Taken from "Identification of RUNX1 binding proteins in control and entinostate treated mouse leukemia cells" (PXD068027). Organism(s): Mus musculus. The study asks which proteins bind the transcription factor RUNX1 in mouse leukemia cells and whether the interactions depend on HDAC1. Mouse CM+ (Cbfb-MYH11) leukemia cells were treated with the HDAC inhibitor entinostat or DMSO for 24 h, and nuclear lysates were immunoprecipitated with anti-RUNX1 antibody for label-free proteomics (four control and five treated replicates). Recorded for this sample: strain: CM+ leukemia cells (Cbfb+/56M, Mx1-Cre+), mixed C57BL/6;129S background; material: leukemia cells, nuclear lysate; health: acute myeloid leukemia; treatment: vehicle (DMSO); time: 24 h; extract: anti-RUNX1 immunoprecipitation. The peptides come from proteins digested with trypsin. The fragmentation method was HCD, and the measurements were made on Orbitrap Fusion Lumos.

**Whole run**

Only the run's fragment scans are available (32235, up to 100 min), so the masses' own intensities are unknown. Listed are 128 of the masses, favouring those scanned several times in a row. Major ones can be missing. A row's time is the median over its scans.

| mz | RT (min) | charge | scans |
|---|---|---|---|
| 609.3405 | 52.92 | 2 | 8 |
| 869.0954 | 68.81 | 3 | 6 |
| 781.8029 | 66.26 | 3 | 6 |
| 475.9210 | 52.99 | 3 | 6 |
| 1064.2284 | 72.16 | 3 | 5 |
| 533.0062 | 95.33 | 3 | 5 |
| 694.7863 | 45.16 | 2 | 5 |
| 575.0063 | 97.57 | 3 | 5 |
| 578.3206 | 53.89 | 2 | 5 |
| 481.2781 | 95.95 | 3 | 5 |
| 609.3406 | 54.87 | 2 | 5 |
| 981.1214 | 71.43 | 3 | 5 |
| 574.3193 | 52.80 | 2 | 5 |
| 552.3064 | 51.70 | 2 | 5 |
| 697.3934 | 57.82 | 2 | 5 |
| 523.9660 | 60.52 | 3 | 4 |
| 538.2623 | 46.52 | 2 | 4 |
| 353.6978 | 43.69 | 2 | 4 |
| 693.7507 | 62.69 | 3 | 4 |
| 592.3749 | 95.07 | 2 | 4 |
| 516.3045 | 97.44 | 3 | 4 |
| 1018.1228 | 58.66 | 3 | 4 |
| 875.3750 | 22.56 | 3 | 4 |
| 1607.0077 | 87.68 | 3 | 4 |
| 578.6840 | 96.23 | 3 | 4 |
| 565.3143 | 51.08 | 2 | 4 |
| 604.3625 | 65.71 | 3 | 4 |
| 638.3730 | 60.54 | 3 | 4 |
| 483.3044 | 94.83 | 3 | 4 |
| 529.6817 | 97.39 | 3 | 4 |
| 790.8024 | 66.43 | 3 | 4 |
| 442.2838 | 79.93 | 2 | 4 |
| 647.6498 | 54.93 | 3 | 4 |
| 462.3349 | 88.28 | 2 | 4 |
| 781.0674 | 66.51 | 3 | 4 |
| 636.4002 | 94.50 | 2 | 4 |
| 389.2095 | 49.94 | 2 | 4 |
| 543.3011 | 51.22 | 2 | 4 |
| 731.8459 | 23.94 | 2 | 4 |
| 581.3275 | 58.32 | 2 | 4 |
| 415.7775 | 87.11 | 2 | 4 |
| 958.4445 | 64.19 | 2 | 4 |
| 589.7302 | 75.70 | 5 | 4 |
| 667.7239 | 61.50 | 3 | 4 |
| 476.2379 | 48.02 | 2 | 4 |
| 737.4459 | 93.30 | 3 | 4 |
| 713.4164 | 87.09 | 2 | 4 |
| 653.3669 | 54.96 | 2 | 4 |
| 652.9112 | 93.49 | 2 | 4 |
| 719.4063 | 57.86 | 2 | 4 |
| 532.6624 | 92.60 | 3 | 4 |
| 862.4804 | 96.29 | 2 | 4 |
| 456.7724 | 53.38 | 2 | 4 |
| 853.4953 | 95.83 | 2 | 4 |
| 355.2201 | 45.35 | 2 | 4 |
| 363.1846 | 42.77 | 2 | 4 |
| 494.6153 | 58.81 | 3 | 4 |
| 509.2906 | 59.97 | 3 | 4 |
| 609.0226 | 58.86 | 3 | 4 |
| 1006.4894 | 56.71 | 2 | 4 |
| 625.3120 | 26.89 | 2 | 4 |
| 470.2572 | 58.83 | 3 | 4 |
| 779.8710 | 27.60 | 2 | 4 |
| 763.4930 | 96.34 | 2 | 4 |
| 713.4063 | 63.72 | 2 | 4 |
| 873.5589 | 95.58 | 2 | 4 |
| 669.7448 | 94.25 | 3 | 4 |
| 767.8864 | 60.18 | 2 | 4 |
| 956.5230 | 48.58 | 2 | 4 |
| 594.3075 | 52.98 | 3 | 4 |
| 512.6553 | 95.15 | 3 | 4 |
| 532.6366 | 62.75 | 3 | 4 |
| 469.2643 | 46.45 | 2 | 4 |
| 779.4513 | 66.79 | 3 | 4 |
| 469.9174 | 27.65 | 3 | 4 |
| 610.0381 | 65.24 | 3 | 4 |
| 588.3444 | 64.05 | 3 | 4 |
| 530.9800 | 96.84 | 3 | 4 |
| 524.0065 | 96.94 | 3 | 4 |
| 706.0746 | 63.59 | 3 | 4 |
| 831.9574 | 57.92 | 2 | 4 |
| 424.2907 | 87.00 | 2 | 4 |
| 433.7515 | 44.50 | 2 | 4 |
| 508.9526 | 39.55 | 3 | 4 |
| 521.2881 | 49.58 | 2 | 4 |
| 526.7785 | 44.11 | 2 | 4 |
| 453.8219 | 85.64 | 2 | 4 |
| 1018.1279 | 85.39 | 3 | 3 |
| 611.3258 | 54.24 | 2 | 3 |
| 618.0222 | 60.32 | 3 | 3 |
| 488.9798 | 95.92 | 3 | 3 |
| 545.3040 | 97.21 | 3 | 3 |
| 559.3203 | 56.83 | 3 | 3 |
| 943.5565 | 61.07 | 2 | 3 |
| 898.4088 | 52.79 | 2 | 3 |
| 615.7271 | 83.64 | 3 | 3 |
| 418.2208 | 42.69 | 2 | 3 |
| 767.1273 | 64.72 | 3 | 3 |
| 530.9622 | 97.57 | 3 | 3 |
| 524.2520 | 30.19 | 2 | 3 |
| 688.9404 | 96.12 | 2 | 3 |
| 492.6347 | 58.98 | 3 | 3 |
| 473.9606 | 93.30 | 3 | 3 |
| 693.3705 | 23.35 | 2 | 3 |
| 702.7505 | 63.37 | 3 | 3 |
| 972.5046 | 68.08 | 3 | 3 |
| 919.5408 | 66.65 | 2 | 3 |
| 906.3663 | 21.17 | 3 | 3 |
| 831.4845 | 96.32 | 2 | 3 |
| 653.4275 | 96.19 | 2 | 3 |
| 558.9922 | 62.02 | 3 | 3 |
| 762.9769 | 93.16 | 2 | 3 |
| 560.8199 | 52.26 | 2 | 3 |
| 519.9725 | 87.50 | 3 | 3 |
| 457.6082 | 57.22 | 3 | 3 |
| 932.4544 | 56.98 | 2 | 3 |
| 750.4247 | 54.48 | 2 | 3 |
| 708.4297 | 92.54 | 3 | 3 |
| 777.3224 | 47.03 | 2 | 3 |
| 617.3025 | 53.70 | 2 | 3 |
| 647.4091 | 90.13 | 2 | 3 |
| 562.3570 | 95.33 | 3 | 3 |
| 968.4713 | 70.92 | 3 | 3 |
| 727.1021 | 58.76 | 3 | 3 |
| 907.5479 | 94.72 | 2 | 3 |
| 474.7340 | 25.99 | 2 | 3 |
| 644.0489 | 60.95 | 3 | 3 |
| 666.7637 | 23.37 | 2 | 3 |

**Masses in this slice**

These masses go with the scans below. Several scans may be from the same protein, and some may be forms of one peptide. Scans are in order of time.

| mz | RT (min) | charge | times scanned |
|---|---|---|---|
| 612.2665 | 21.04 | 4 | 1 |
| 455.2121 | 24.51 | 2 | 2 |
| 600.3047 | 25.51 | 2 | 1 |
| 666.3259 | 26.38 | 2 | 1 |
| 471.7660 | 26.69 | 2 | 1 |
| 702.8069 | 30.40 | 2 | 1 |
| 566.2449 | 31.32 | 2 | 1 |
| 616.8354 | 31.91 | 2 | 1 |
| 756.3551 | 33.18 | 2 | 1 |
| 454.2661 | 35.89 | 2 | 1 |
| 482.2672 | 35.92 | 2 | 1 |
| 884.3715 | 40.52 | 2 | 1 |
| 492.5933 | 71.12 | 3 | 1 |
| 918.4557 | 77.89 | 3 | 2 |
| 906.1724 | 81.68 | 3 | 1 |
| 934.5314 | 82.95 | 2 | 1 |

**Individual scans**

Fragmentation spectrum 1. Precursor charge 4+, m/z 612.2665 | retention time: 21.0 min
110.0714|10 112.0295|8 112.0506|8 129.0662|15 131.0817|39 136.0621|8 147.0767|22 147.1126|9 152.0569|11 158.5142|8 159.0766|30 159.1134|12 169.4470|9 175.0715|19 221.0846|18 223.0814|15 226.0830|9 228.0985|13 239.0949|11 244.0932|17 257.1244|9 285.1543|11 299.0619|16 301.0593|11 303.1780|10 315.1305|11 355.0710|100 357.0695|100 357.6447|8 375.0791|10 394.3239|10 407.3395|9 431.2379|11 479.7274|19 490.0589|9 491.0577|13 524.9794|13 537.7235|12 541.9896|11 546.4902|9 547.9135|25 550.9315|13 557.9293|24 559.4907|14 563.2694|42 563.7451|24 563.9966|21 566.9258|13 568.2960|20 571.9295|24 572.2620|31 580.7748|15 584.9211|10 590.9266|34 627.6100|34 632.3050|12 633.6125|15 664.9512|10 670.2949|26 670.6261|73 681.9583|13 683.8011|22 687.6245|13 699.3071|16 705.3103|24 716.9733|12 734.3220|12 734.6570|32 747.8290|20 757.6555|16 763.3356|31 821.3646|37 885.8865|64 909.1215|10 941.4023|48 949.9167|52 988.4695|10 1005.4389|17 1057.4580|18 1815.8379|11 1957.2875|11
Candidate: ASSSSQQEFQDHMSEAQHQQR
Confidence: confident, 99%
Alternative assignments: none in contention
From: CDKN1A interacting zinc finger protein 1 (Ciz1, Q8VEH2)
Fragment matches: 303.1780 y2, 431.2379 y3, 568.2960 y4, 683.8011 y11++, 747.8290 y12++, 821.3646 y13++, 547.9135 y13+++, 885.8865 y14++, 590.9266 y14+++, 949.9167 y15++, 633.6125 y15+++, 1057.4580 y17++, 705.3103 y17+++, 734.3220 y18+++, 763.3356 y19+++, 159.0766 b2, 941.4023 y15-NH3++, 1005.4389 y16-NH3++, 228.0985 b3-H2O, 315.1305 b4-H2O, 131.0817 a2, 110.0714 imm(H)

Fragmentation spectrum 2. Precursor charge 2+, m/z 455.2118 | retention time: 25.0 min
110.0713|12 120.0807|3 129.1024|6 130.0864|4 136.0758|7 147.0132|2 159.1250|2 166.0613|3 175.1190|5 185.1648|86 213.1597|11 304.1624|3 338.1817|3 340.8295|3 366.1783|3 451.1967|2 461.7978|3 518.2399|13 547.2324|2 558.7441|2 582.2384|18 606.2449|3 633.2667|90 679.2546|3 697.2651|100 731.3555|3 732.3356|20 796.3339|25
Candidate: LVDMM[Oxidation]ER
Confidence: fairly confident, 95%
Alternative assignments: none in contention
From: ATP-dependent RNA helicase DDX3X (Ddx3x, Q62167) (or a close relative)
Fragment matches: 175.1190 y1, 304.1624 y2, 451.1967 y3, 582.2384 y4, 697.2651 y5, 796.3339 y6, 213.1597 b2, 518.2399 y4-CH4SO, 633.2667 y5-CH4SO, 679.2546 y5-H2O, 732.3356 y6-CH4SO, 185.1648 a2

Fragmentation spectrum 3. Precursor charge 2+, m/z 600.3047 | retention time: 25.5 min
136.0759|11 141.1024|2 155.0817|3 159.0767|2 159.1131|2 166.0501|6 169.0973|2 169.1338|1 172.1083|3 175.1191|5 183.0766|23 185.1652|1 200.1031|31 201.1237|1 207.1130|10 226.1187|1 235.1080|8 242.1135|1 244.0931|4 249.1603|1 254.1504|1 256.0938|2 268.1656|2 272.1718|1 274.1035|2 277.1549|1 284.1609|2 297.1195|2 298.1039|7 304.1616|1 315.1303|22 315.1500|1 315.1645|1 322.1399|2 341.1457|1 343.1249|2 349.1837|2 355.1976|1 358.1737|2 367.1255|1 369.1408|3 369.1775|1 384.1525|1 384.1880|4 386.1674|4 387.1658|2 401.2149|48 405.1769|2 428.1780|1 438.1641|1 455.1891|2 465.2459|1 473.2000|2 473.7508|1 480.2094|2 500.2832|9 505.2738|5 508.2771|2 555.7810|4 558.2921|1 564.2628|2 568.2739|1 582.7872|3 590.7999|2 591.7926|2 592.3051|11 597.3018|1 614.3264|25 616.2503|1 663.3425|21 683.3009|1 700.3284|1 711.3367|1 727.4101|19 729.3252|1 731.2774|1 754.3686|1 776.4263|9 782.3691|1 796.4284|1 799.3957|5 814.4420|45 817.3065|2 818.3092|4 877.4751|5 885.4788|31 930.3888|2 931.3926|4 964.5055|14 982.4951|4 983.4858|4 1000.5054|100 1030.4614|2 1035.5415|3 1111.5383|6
Candidate: AQDASLNVPER
Confidence: confident, 99%
Alternative assignments: none in contention
From: Myb-binding protein 1A (Mybbp1a, Q7TPV4)
Fragment matches: 175.1191 y1, 304.1616 y2, 401.2149 y3, 500.2832 y4, 614.3264 y5, 727.4101 y6, 814.4420 y7, 885.4788 y8, 1000.5054 y9, 200.1031 b2, 315.1303 b3, 386.1674 b4, 473.2000 b5, 700.3284 b7, 799.3957 b8, 384.1880 y3-NH3, 597.3018 y5-NH3, 796.4284 y7-H2O, 982.4951 y9-H2O, 983.4858 y9-NH3, 1111.5383 y10-NH3, 555.7810 y10-H2O++, 183.0766 b2-NH3, 297.1195 b3-H2O, 298.1039 b3-NH3, 369.1408 b4-NH3, 455.1891 b5-H2O, 568.2739 b6-H2O, 683.3009 b7-NH3, 782.3691 b8-NH3, 172.1083 a2, 358.1737 a4, 591.7926 parent-NH3++, 159.0767 AS internal, 201.1237 SL internal, 244.0931 QD internal, 256.0938 DAS-H2O internal, 274.1035 DAS internal, 315.1645 SLN internal

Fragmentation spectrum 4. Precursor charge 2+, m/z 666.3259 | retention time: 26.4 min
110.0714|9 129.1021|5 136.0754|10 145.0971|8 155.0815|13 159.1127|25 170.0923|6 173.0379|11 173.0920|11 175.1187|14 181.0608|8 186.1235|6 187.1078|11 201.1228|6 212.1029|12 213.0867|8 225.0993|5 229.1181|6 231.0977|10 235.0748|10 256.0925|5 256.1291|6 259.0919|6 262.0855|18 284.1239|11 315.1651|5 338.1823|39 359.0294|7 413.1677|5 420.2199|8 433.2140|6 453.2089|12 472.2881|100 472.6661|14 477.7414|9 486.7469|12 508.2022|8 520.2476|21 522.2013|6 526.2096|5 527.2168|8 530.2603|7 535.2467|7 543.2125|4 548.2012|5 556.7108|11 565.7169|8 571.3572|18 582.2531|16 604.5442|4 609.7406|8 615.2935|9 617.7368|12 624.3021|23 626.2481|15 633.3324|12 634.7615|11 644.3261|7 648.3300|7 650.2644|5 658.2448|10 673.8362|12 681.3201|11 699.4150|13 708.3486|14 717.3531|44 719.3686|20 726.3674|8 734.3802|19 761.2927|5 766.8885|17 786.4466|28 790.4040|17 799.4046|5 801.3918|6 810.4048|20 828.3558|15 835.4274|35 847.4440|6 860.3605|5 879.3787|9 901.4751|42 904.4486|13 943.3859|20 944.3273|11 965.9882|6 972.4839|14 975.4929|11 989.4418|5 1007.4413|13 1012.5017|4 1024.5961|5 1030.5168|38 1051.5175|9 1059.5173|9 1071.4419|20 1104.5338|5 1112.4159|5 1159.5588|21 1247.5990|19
Candidate: ATEEDSQVPSIR
Confidence: confident, 99%
Alternative assignments: none in contention
From: Polypeptide N-acetylgalactosaminyltransferase 1 (Galnt1, O08912)
Fragment matches: 175.1187 y1, 472.2881 y4, 571.3572 y5, 699.4150 y6, 786.4466 y7, 901.4751 y8, 1030.5168 y9, 1159.5588 y10, 173.0920 b2, 761.2927 b7, 860.3605 b8, 1012.5017 y9-H2O, 155.0815 b2-H2O, 284.1239 b3-H2O, 413.1677 b4-H2O, 145.0971 a2, 315.1651 SQV internal

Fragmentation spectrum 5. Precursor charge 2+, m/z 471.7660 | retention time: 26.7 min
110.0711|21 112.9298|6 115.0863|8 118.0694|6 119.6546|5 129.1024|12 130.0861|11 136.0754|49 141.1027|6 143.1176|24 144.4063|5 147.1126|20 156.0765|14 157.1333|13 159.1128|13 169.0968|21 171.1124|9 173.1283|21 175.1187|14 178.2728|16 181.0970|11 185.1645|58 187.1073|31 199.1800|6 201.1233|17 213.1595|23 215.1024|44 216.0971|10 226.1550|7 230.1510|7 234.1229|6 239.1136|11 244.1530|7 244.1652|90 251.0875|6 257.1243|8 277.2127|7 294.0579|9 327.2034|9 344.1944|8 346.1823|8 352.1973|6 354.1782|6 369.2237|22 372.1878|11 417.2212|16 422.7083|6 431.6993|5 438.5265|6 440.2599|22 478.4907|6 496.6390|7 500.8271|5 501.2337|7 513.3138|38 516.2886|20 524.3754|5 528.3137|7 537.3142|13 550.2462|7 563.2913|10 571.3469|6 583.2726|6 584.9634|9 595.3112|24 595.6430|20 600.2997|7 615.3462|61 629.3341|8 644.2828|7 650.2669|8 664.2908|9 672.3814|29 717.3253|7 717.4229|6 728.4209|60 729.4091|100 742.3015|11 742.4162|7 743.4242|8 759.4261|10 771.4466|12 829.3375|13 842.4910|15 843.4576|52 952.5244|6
Candidate: VDISQGVPK
Confidence: confident, 99%
Alternative assignments: none in contention
From: 60S ribosomal export protein NMD3 (Nmd3, Q99L48)
Fragment matches: 147.1126 y1, 244.1652 y2, 528.3137 y5, 615.3462 y6, 843.4576 y8, 215.1024 b2, 600.2997 b6, 129.1024 y1-H2O, 130.0861 y1-NH3, 226.1550 y2-H2O, 583.2726 b6-NH3, 187.1073 a2, 372.1878 SQGV internal
Likely interfering peptide: AVVGVVAGGGR (2+), giving 171.1124 b2, 175.1187 y1, 327.2034 b4, 346.1823 y4, 417.2212 y5, 516.2886 y6, 672.3814 y8, 771.4466 y9

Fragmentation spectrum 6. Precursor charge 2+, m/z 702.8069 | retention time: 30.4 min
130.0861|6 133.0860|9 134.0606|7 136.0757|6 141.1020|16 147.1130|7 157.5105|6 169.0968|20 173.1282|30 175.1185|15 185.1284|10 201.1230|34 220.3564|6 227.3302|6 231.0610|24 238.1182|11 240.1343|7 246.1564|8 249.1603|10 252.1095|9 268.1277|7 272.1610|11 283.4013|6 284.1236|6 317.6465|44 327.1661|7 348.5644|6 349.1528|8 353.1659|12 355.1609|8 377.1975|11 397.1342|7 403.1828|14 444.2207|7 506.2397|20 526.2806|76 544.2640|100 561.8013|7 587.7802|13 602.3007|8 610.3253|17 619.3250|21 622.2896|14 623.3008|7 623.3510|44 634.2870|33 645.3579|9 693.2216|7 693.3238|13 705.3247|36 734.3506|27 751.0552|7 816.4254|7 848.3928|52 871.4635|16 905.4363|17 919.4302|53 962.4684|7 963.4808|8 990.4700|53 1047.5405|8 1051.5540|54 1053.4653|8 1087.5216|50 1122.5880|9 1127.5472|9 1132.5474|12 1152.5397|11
Candidate: DDSPAANDLEMAR
Confidence: confident, 99%
Alternative assignments: none in contention
From: Sp110 nuclear body protein (Sp110, Q8BVK9)
Fragment matches: 175.1185 y1, 246.1564 y2, 377.1975 y3, 506.2397 y4, 619.3250 y5, 734.3506 y6, 848.3928 y7, 919.4302 y8, 990.4700 y9, 1087.5216 y10, 544.2640 y10++, 587.7802 y11++, 231.0610 b2, 602.3007 y5-NH3, 397.1342 b4-H2O, 240.1343 PAA internal, 327.1661 SPAA internal

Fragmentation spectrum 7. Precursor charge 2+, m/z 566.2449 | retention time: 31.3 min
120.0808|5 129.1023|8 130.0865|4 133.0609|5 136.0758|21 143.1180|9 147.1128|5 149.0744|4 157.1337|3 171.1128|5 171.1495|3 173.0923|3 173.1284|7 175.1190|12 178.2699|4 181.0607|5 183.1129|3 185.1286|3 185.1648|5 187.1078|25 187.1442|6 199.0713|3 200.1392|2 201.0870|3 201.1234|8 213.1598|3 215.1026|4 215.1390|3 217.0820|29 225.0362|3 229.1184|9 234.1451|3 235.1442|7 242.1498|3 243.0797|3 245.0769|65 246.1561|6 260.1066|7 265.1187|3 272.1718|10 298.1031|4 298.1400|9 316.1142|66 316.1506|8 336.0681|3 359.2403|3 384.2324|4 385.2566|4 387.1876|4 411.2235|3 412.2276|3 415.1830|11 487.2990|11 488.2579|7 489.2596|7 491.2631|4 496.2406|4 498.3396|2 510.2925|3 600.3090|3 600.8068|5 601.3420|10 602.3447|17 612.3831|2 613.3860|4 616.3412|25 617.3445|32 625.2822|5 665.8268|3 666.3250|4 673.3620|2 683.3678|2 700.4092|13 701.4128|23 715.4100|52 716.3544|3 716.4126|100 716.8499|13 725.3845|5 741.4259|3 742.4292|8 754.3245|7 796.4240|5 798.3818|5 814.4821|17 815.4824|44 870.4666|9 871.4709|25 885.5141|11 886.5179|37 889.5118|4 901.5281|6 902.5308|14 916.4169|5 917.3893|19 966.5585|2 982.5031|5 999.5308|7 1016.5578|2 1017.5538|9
Candidate: DVYEEFDSK
Confidence: fairly confident, 90%
Alternative assignments: none in contention
From: DNA polymerase alpha catalytic subunit (Pola1, P33609)
Fragment matches: 147.1128 y1, 234.1451 y2, 496.2406 y4, 625.2822 y5, 754.3245 y6, 917.3893 y7, 215.1026 b2, 129.1023 y1-H2O, 130.0865 y1-NH3, 187.1078 a2, 120.0808 imm(F), 136.0758 imm(Y)
Likely interfering peptide: LDSIVIQQGR (2+), giving 175.1190 y1, 229.1184 b2, 316.1506 b3, 488.2579 y4, 601.3420 y5, 700.4092 y6

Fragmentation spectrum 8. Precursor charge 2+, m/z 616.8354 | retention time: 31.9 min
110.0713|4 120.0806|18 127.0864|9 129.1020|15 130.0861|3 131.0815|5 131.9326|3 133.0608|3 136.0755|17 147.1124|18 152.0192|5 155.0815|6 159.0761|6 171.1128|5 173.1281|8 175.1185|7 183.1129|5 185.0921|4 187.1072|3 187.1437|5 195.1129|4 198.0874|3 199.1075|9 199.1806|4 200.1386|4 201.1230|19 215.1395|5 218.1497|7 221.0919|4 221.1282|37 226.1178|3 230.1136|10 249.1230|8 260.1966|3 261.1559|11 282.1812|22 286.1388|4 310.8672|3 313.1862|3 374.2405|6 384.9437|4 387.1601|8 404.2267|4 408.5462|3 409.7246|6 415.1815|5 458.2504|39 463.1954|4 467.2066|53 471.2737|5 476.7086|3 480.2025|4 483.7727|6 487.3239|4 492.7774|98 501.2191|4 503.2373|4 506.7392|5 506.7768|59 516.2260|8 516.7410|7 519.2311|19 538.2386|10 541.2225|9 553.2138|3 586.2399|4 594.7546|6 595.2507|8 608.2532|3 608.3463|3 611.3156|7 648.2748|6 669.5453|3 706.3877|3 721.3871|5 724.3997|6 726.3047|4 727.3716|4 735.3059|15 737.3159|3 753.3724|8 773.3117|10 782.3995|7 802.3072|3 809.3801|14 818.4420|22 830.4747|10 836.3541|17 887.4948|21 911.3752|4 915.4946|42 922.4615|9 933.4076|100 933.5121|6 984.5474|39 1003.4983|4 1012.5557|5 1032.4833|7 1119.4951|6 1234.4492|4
Candidate: TFPGGTGQIINK
Confidence: confident, 99%
Alternative assignments: none in contention
From: Polypeptide N-acetylgalactosaminyltransferase 1 (Galnt1, O08912)
Fragment matches: 147.1124 y1, 261.1559 y2, 374.2405 y3, 487.3239 y4, 830.4747 y8, 887.4948 y9, 984.5474 y10, 492.7774 y10++, 249.1230 b2, 129.1020 y1-H2O, 130.0861 y1-NH3, 483.7727 y10-H2O++, 221.1282 a2, 120.0806 imm(F)

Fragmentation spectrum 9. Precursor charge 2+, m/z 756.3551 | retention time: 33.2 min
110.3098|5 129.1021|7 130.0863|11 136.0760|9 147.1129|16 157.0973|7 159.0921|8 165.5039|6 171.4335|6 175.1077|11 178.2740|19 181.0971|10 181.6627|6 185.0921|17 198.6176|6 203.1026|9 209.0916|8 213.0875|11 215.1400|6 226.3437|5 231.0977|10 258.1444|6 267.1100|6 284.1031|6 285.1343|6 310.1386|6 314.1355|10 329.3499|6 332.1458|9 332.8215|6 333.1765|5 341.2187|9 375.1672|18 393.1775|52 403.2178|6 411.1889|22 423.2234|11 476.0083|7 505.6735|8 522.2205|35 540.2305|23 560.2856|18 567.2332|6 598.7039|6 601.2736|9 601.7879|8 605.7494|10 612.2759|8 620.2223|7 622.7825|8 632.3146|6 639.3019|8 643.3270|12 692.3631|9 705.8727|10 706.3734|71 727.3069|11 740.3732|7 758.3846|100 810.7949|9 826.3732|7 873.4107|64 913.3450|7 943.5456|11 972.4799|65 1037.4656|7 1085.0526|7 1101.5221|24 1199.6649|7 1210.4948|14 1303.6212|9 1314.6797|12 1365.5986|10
Candidate: [Gln->pyro-Glu]-QPTTEVDPTHFEK
Confidence: confident, 99%
Alternative assignments: none in contention
From: Tyrosine-protein kinase JAK1 (Jak1, P52332)
Fragment matches: 147.1129 y1, 423.2234 y3, 560.2856 y4, 758.3846 y6, 873.4107 y7, 972.4799 y8, 1101.5221 y9, 601.7879 y10++, 1303.6212 y11, 209.0916 b2, 310.1386 b3, 411.1889 b4, 540.2305 b5, 639.3019 b6, 1365.5986 b12, 129.1021 y1-H2O, 130.0863 y1-NH3, 258.1444 y2-H2O, 643.3270 y5-H2O, 740.3732 y6-H2O, 393.1775 b4-H2O, 522.2205 b5-H2O, 181.0971 a2, 175.1077 TT-CO internal, 185.0921 DP-CO internal, 203.1026 TT internal, 213.0875 DP internal, 231.0977 TE internal, 285.1343 HF internal, 314.1355 DPT internal, 332.1458 TTE internal, 612.2759 PTHFE internal

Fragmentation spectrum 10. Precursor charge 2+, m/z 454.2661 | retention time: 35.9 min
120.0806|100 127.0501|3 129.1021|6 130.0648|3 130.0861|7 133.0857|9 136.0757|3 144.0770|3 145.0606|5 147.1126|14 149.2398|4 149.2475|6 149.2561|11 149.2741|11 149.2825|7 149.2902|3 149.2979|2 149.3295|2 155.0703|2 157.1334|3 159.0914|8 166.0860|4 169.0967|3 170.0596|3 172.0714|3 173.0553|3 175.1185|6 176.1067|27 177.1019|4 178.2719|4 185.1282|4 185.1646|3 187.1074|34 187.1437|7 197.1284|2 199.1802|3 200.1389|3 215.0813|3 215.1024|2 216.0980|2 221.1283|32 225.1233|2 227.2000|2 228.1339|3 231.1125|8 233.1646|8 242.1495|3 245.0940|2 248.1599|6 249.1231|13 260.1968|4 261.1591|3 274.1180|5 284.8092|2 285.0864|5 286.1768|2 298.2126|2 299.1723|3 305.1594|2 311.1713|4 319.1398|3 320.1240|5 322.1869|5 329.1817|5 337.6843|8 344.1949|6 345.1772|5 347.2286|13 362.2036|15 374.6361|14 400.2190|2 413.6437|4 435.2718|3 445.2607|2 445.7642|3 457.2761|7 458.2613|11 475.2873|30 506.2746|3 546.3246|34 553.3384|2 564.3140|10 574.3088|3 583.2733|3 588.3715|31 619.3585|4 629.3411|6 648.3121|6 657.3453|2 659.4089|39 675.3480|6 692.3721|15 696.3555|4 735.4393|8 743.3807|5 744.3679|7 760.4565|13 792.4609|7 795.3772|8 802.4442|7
Candidate: FTIAINTK
Confidence: confident, 99%
Alternative assignments: none in contention
From: Polyunsaturated fatty acid 5-lipoxygenase (Alox5, P48999)
Fragment matches: 147.1126 y1, 248.1599 y2, 475.2873 y4, 659.4089 y6, 760.4565 y7, 249.1231 b2, 362.2036 b3, 546.3246 b5, 129.1021 y1-H2O, 130.0861 y1-NH3, 345.1772 y3-NH3, 457.2761 y4-H2O, 458.2613 y4-NH3, 231.1125 b2-H2O, 344.1949 b3-H2O, 221.1283 a2, 445.2607 parent-H2O++, 157.1334 IA-CO internal, 185.1282 IA internal, 200.1389 IN-CO internal, 216.0980 NT internal, 228.1339 IN internal, 286.1768 TIA internal, 298.2126 IAI internal, 299.1723 AIN internal, 311.1713 INT-H2O internal, 329.1817 INT internal, 400.2190 AINT internal, 120.0806 imm(F)

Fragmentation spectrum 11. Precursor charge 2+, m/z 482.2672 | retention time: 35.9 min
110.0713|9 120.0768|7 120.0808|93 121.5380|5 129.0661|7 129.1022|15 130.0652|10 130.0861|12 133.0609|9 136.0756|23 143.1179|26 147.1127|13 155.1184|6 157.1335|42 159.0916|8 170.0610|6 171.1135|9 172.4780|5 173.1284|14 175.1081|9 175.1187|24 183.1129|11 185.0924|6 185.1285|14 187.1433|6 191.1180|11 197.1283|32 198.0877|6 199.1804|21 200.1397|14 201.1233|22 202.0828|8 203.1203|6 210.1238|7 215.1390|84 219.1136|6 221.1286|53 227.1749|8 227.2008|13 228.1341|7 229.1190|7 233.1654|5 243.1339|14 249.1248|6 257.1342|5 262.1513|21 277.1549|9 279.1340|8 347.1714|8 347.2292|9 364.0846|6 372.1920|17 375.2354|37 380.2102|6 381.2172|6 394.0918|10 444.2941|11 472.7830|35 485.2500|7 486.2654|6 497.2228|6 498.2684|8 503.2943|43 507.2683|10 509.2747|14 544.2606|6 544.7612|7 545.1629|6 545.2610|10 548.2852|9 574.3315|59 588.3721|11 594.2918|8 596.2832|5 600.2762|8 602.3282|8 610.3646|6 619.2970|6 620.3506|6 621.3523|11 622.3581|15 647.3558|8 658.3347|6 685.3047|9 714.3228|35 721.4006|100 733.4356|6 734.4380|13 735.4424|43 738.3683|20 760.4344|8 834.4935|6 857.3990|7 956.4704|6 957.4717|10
Candidate: EIFAQLSR
Confidence: confident, 99%
Alternative assignments: none in contention
From: Mediator of RNA polymerase II transcription subunit 17 (Med17, Q8VCD5)
Fragment matches: 175.1187 y1, 262.1513 y2, 375.2354 y3, 503.2943 y4, 574.3315 y5, 721.4006 y6, 243.1339 b2, 486.2654 y4-NH3, 372.1920 b3-H2O, 215.1390 a2, 347.1714 FAQ internal, 120.0808 imm(F)

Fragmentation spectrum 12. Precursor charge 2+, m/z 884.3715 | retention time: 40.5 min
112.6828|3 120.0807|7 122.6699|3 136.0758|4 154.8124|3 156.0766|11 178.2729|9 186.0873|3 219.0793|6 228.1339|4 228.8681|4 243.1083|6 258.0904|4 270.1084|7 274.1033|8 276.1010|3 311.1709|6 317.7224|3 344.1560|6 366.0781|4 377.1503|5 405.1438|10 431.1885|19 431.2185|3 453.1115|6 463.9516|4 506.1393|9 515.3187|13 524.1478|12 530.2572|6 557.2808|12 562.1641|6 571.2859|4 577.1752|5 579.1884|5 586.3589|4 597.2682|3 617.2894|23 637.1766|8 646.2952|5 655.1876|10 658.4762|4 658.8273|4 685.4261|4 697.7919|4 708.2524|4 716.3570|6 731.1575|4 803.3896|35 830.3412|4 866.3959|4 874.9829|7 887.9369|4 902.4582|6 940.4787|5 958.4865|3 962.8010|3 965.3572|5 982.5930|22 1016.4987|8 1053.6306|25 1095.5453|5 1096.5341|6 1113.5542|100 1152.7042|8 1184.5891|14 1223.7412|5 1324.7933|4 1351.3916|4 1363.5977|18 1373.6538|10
Candidate: MSGEC[+45.9877]TPNVSVSVSTSH
Confidence: fairly confident, 90%
Alternative assignments: none in contention
From: Keratin, type II cytoskeletal 1 (Krt1, P04104) (or a close relative), a common contaminant
Fragment matches: 156.0766 y1, 243.1083 y2, 344.1560 y3, 431.1885 y4, 530.2572 y5, 617.2894 y6, 716.3570 y7, 803.3896 y8, 902.4582 y9, 1016.4987 y10, 1113.5542 y11, 557.2808 y11++, 1363.5977 y13, 219.0793 b2, 276.1010 b3, 405.1438 b4, 655.1876 b6, 965.3572 b9, 1095.5453 y11-H2O, 1096.5341 y11-NH3, 258.0904 b3-H2O, 637.1766 b6-H2O, 377.1503 a4, 274.1033 SGE internal, 311.1709 PNV internal

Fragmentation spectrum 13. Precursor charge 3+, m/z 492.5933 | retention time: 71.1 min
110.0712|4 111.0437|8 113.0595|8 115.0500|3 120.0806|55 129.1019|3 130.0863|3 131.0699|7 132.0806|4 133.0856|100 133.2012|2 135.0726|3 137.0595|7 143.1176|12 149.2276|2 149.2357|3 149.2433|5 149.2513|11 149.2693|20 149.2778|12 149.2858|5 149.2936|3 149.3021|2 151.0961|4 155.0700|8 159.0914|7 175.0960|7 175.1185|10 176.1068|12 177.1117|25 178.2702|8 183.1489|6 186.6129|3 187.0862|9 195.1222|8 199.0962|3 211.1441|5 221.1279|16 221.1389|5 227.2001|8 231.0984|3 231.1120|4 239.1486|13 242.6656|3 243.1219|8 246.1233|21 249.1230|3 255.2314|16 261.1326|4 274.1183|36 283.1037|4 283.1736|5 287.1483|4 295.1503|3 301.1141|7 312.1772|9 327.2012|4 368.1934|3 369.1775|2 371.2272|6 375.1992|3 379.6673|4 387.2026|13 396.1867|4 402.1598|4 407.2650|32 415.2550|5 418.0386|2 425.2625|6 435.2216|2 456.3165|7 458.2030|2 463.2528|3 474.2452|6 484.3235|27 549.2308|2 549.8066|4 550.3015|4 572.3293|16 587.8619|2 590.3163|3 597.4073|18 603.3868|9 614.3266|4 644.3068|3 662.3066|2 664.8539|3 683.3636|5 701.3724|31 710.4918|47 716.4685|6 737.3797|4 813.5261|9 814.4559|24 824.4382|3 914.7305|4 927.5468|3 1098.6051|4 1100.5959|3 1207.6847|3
Candidate: FTEGNILEFLHR
Confidence: confident, 99%
Alternative assignments: none in contention
From: Non-SMC condensin I complex, subunit G (Ncapg, E9PWG6)
Fragment matches: 175.1185 y1, 312.1772 y2, 425.2625 y3, 572.3293 y4, 701.3724 y5, 814.4559 y6, 927.5468 y7, 1098.6051 y9, 549.8066 y9++, 614.3266 y10++, 664.8539 y11++, 249.1230 b2, 549.2308 b5, 295.1503 y2-NH3, 683.3636 y5-H2O, 231.1120 b2-H2O, 644.3068 b6-H2O, 221.1279 a2, 283.1037 EGN-H2O internal, 301.1141 EGN internal, 402.1598 TEGN internal, 110.0712 imm(H), 120.0806 imm(F)

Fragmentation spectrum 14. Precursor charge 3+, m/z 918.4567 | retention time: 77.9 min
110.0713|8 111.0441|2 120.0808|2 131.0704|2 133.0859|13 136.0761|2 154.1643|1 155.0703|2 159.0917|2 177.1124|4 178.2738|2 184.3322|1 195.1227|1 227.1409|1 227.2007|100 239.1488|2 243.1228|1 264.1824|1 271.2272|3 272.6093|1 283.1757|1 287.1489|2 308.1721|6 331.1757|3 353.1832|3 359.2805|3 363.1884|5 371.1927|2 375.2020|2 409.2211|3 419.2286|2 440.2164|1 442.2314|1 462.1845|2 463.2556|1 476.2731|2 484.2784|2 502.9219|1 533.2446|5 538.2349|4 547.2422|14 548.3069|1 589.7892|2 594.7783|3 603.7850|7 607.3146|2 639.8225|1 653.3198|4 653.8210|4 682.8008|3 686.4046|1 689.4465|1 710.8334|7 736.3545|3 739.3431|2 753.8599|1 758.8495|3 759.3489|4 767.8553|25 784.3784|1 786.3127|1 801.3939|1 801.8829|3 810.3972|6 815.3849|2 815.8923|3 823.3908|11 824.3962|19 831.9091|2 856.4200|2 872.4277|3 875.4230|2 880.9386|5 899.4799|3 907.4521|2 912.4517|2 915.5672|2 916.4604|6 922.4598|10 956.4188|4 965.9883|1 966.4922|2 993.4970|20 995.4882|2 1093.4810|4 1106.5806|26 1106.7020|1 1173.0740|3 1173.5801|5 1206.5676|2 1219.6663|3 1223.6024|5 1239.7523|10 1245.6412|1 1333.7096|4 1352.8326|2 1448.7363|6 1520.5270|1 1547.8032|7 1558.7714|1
Candidate: IGHTGMETEHIVDNILAVSEMLSEK
Confidence: confident, 99%
Alternative assignments: none in contention
From: Ribosomal L1 domain-containing protein 1 (Rsl1d1, Q8BVY0)
Fragment matches: 363.1884 y3, 476.2731 y4, 607.3146 y5, 736.3545 y6, 823.3908 y7, 922.4598 y8, 993.4970 y9, 1106.5806 y10, 1219.6663 y11, 1333.7096 y12, 1448.7363 y13, 1547.8032 y14, 899.4799 y16++, 1173.0740 y21++, 1223.6024 y22++, 308.1721 b3, 409.2211 b4, 956.4188 b9, 1093.4810 b10, 547.2422 b10++, 1206.5676 b11, 603.7850 b11++, 653.3198 b12++, 710.8334 b13++, 767.8553 b14++, 824.3962 b15++, 880.9386 b16++, 916.4604 b17++, 965.9883 b18++, 538.2349 b10-H2O++, 594.7783 b11-H2O++, 758.8495 b14-H2O++, 759.3489 b14-NH3++, 815.3849 b15-H2O++, 872.4277 b16-NH3++, 907.4521 b17-H2O++, 912.4517 parent-H2O+++, 442.2314 IVDN internal, 110.0713 imm(H), 653.8210 b12++ iso1, 815.8923 b15-H2O++ iso1, 966.4922 b18++ iso1, 1173.5801 y21++ iso1

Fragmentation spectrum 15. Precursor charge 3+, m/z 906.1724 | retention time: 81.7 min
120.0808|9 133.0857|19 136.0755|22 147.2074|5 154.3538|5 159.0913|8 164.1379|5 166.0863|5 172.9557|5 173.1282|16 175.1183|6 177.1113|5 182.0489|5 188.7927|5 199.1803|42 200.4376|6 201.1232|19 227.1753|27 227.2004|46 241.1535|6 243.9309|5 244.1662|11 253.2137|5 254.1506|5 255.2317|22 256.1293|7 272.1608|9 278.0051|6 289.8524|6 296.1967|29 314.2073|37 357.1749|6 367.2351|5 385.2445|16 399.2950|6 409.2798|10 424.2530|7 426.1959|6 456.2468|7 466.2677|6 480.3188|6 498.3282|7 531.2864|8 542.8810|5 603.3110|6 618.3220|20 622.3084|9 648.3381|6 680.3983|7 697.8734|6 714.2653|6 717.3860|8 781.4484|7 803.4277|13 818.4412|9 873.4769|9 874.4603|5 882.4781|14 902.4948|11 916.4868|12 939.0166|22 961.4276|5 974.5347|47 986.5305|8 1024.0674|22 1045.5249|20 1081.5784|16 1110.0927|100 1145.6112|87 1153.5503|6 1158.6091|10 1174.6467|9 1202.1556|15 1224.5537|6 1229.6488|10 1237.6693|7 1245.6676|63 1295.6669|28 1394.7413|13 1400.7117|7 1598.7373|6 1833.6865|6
Candidate: LLSLAGDVALQQLVHLEQAVSGELGR
Confidence: confident, 99%
Alternative assignments: none in contention
From: Condensin complex subunit 1 (Ncapd2, Q8K2Z4)
Fragment matches: 175.1183 y1, 531.2864 y5, 618.3220 y6, 717.3860 y7, 916.4868 y9, 1045.5249 y10, 1158.6091 y11, 1295.6669 y12, 648.3381 y12++, 1394.7413 y13, 697.8734 y13++, 818.4412 y15++, 882.4781 y16++, 939.0166 y17++, 974.5347 y18++, 1024.0674 y19++, 1081.5784 y20++, 1110.0927 y21++, 1145.6112 y22++, 1202.1556 y23++, 1245.6676 y24++, 227.1753 b2, 314.2073 b3, 498.3282 b5, 873.4769 y16-H2O++, 296.1967 b3-H2O, 409.2798 b4-H2O, 480.3188 b5-H2O, 199.1803 a2, 173.1282 LS-CO internal, 201.1232 LS internal, 254.1506 SLA-H2O internal, 272.1608 SLA internal, 357.1749 LAGD internal, 385.2445 LSLA internal

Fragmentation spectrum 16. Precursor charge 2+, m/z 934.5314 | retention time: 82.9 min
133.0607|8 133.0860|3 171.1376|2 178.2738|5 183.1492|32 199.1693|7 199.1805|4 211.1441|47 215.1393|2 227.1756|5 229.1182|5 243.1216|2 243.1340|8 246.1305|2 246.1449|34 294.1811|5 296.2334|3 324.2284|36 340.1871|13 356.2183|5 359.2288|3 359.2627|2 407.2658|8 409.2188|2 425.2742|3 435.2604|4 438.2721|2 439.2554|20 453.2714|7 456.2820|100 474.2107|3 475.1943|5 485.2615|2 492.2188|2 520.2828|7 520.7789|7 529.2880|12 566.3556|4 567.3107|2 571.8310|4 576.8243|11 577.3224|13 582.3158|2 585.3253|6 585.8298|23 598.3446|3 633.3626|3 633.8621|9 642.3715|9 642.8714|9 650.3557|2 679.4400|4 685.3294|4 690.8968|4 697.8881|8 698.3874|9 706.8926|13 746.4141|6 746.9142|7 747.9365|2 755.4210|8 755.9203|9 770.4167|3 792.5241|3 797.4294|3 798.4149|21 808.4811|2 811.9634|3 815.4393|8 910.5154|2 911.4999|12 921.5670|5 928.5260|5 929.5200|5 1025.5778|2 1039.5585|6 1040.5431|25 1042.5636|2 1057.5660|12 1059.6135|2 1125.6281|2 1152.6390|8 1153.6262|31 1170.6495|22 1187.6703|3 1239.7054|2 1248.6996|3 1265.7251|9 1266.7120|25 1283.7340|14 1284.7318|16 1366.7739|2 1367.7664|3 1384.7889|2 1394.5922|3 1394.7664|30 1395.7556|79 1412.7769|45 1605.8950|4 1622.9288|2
Candidate: QPEHPLILELLEPLLN
Confidence: confident, 99%
Alternative assignments: none in contention
From: Myb-binding protein 1A (Mybbp1a, Q7TPV4)
Fragment matches: 133.0607 y1, 246.1449 y2, 359.2288 y3, 456.2820 y4, 585.3253 y5, 492.2188 b4, 815.4393 b7, 928.5260 b8, 1057.5660 b9, 529.2880 b9++, 1170.6495 b10, 585.8298 b10++, 1283.7340 b11, 642.3715 b11++, 1412.7769 b12, 706.8926 b12++, 755.4210 b13++, 1622.9288 b14, 811.9634 b14++, 229.1182 y2-NH3, 438.2721 y4-H2O, 439.2554 y4-NH3, 567.3107 y5-H2O, 474.2107 b4-H2O, 475.1943 b4-NH3, 685.3294 b6-NH3, 797.4294 b7-H2O, 798.4149 b7-NH3, 910.5154 b8-H2O, 911.4999 b8-NH3, 1039.5585 b9-H2O, 1040.5431 b9-NH3, 520.2828 b9-H2O++, 520.7789 b9-NH3++, 1152.6390 b10-H2O, 1153.6262 b10-NH3, 576.8243 b10-H2O++, 1265.7251 b11-H2O, 1266.7120 b11-NH3, 633.3626 b11-H2O++, 633.8621 b11-NH3++, 1394.7664 b12-H2O, 1395.7556 b12-NH3, 697.8881 b12-H2O++, 746.4141 b13-H2O++, 1605.8950 b14-NH3, 1384.7889 a12, 183.1492 PL-CO internal, 199.1805 LI-CO internal, 211.1441 PL internal, 215.1393 LE-CO internal, 227.1756 LI internal, 243.1340 LE internal, 324.2284 PLI internal, 340.1871 LEP internal, 356.2183 ILE internal, 453.2714 LLEP internal, 485.2615 ELLE internal, 566.3556 PLILE internal, 679.4400 PLILEL internal, 577.3224 b10-H2O++ iso1, 642.8714 b11++ iso1, 698.3874 b12-H2O++ iso1, 746.9142 b13-H2O++ iso1, 755.9203 b13++ iso1, 1284.7318 b11 iso1

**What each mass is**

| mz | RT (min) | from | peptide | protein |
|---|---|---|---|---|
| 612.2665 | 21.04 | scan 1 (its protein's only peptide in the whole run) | ASSSSQQEFQDHMSEAQHQQR | Ciz1 (rests on one peptide) |
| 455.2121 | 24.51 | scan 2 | LVDMM[Oxidation]ER | Ddx3x (or a close relative) |
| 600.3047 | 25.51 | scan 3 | AQDASLNVPER | Mybbp1a |
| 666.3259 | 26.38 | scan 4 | ATEEDSQVPSIR | Galnt1 |
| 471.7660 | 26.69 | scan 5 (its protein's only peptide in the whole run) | VDISQGVPK | Nmd3 (rests on one peptide) |
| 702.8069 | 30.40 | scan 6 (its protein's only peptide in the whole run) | DDSPAANDLEMAR | Sp110 (rests on one peptide) |
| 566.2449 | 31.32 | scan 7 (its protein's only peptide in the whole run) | DVYEEFDSK | Pola1 (rests on one peptide) |
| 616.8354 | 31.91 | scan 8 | TFPGGTGQIINK | Galnt1 |
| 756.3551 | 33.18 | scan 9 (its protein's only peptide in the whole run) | [Gln->pyro-Glu]-QPTTEVDPTHFEK | Jak1 (rests on one peptide) |
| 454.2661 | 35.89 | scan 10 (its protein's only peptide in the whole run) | FTIAINTK | Alox5 (rests on one peptide) |
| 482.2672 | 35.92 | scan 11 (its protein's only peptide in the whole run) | EIFAQLSR | Med17 (rests on one peptide) |
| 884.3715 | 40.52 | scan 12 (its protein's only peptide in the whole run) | MSGEC[+45.9877]TPNVSVSVSTSH | Krt1 (or a close relative), a contaminant (rests on one peptide) |
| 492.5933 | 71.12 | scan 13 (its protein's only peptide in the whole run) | FTEGNILEFLHR | Ncapg (rests on one peptide) |
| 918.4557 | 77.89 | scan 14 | IGHTGMETEHIVDNILAVSEMLSEK | Rsl1d1 |
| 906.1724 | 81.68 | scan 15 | LLSLAGDVALQQLVHLEQAVSGELGR | Ncapd2 |
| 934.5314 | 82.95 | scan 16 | QPEHPLILELLEPLLN | Mybbp1a |

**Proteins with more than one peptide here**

- Scans 3 and 16: 2 peptides of Myb-binding protein 1A (Mybbp1a, Q7TPV4). These scans cover residues 431-441 and 838-853 of its 1344 residues.
- Scans 4 and 8: 2 peptides of Polypeptide N-acetylgalactosaminyltransferase 1 (Galnt1, O08912). These scans cover residues 353-364 and 527-538 of its 559 residues.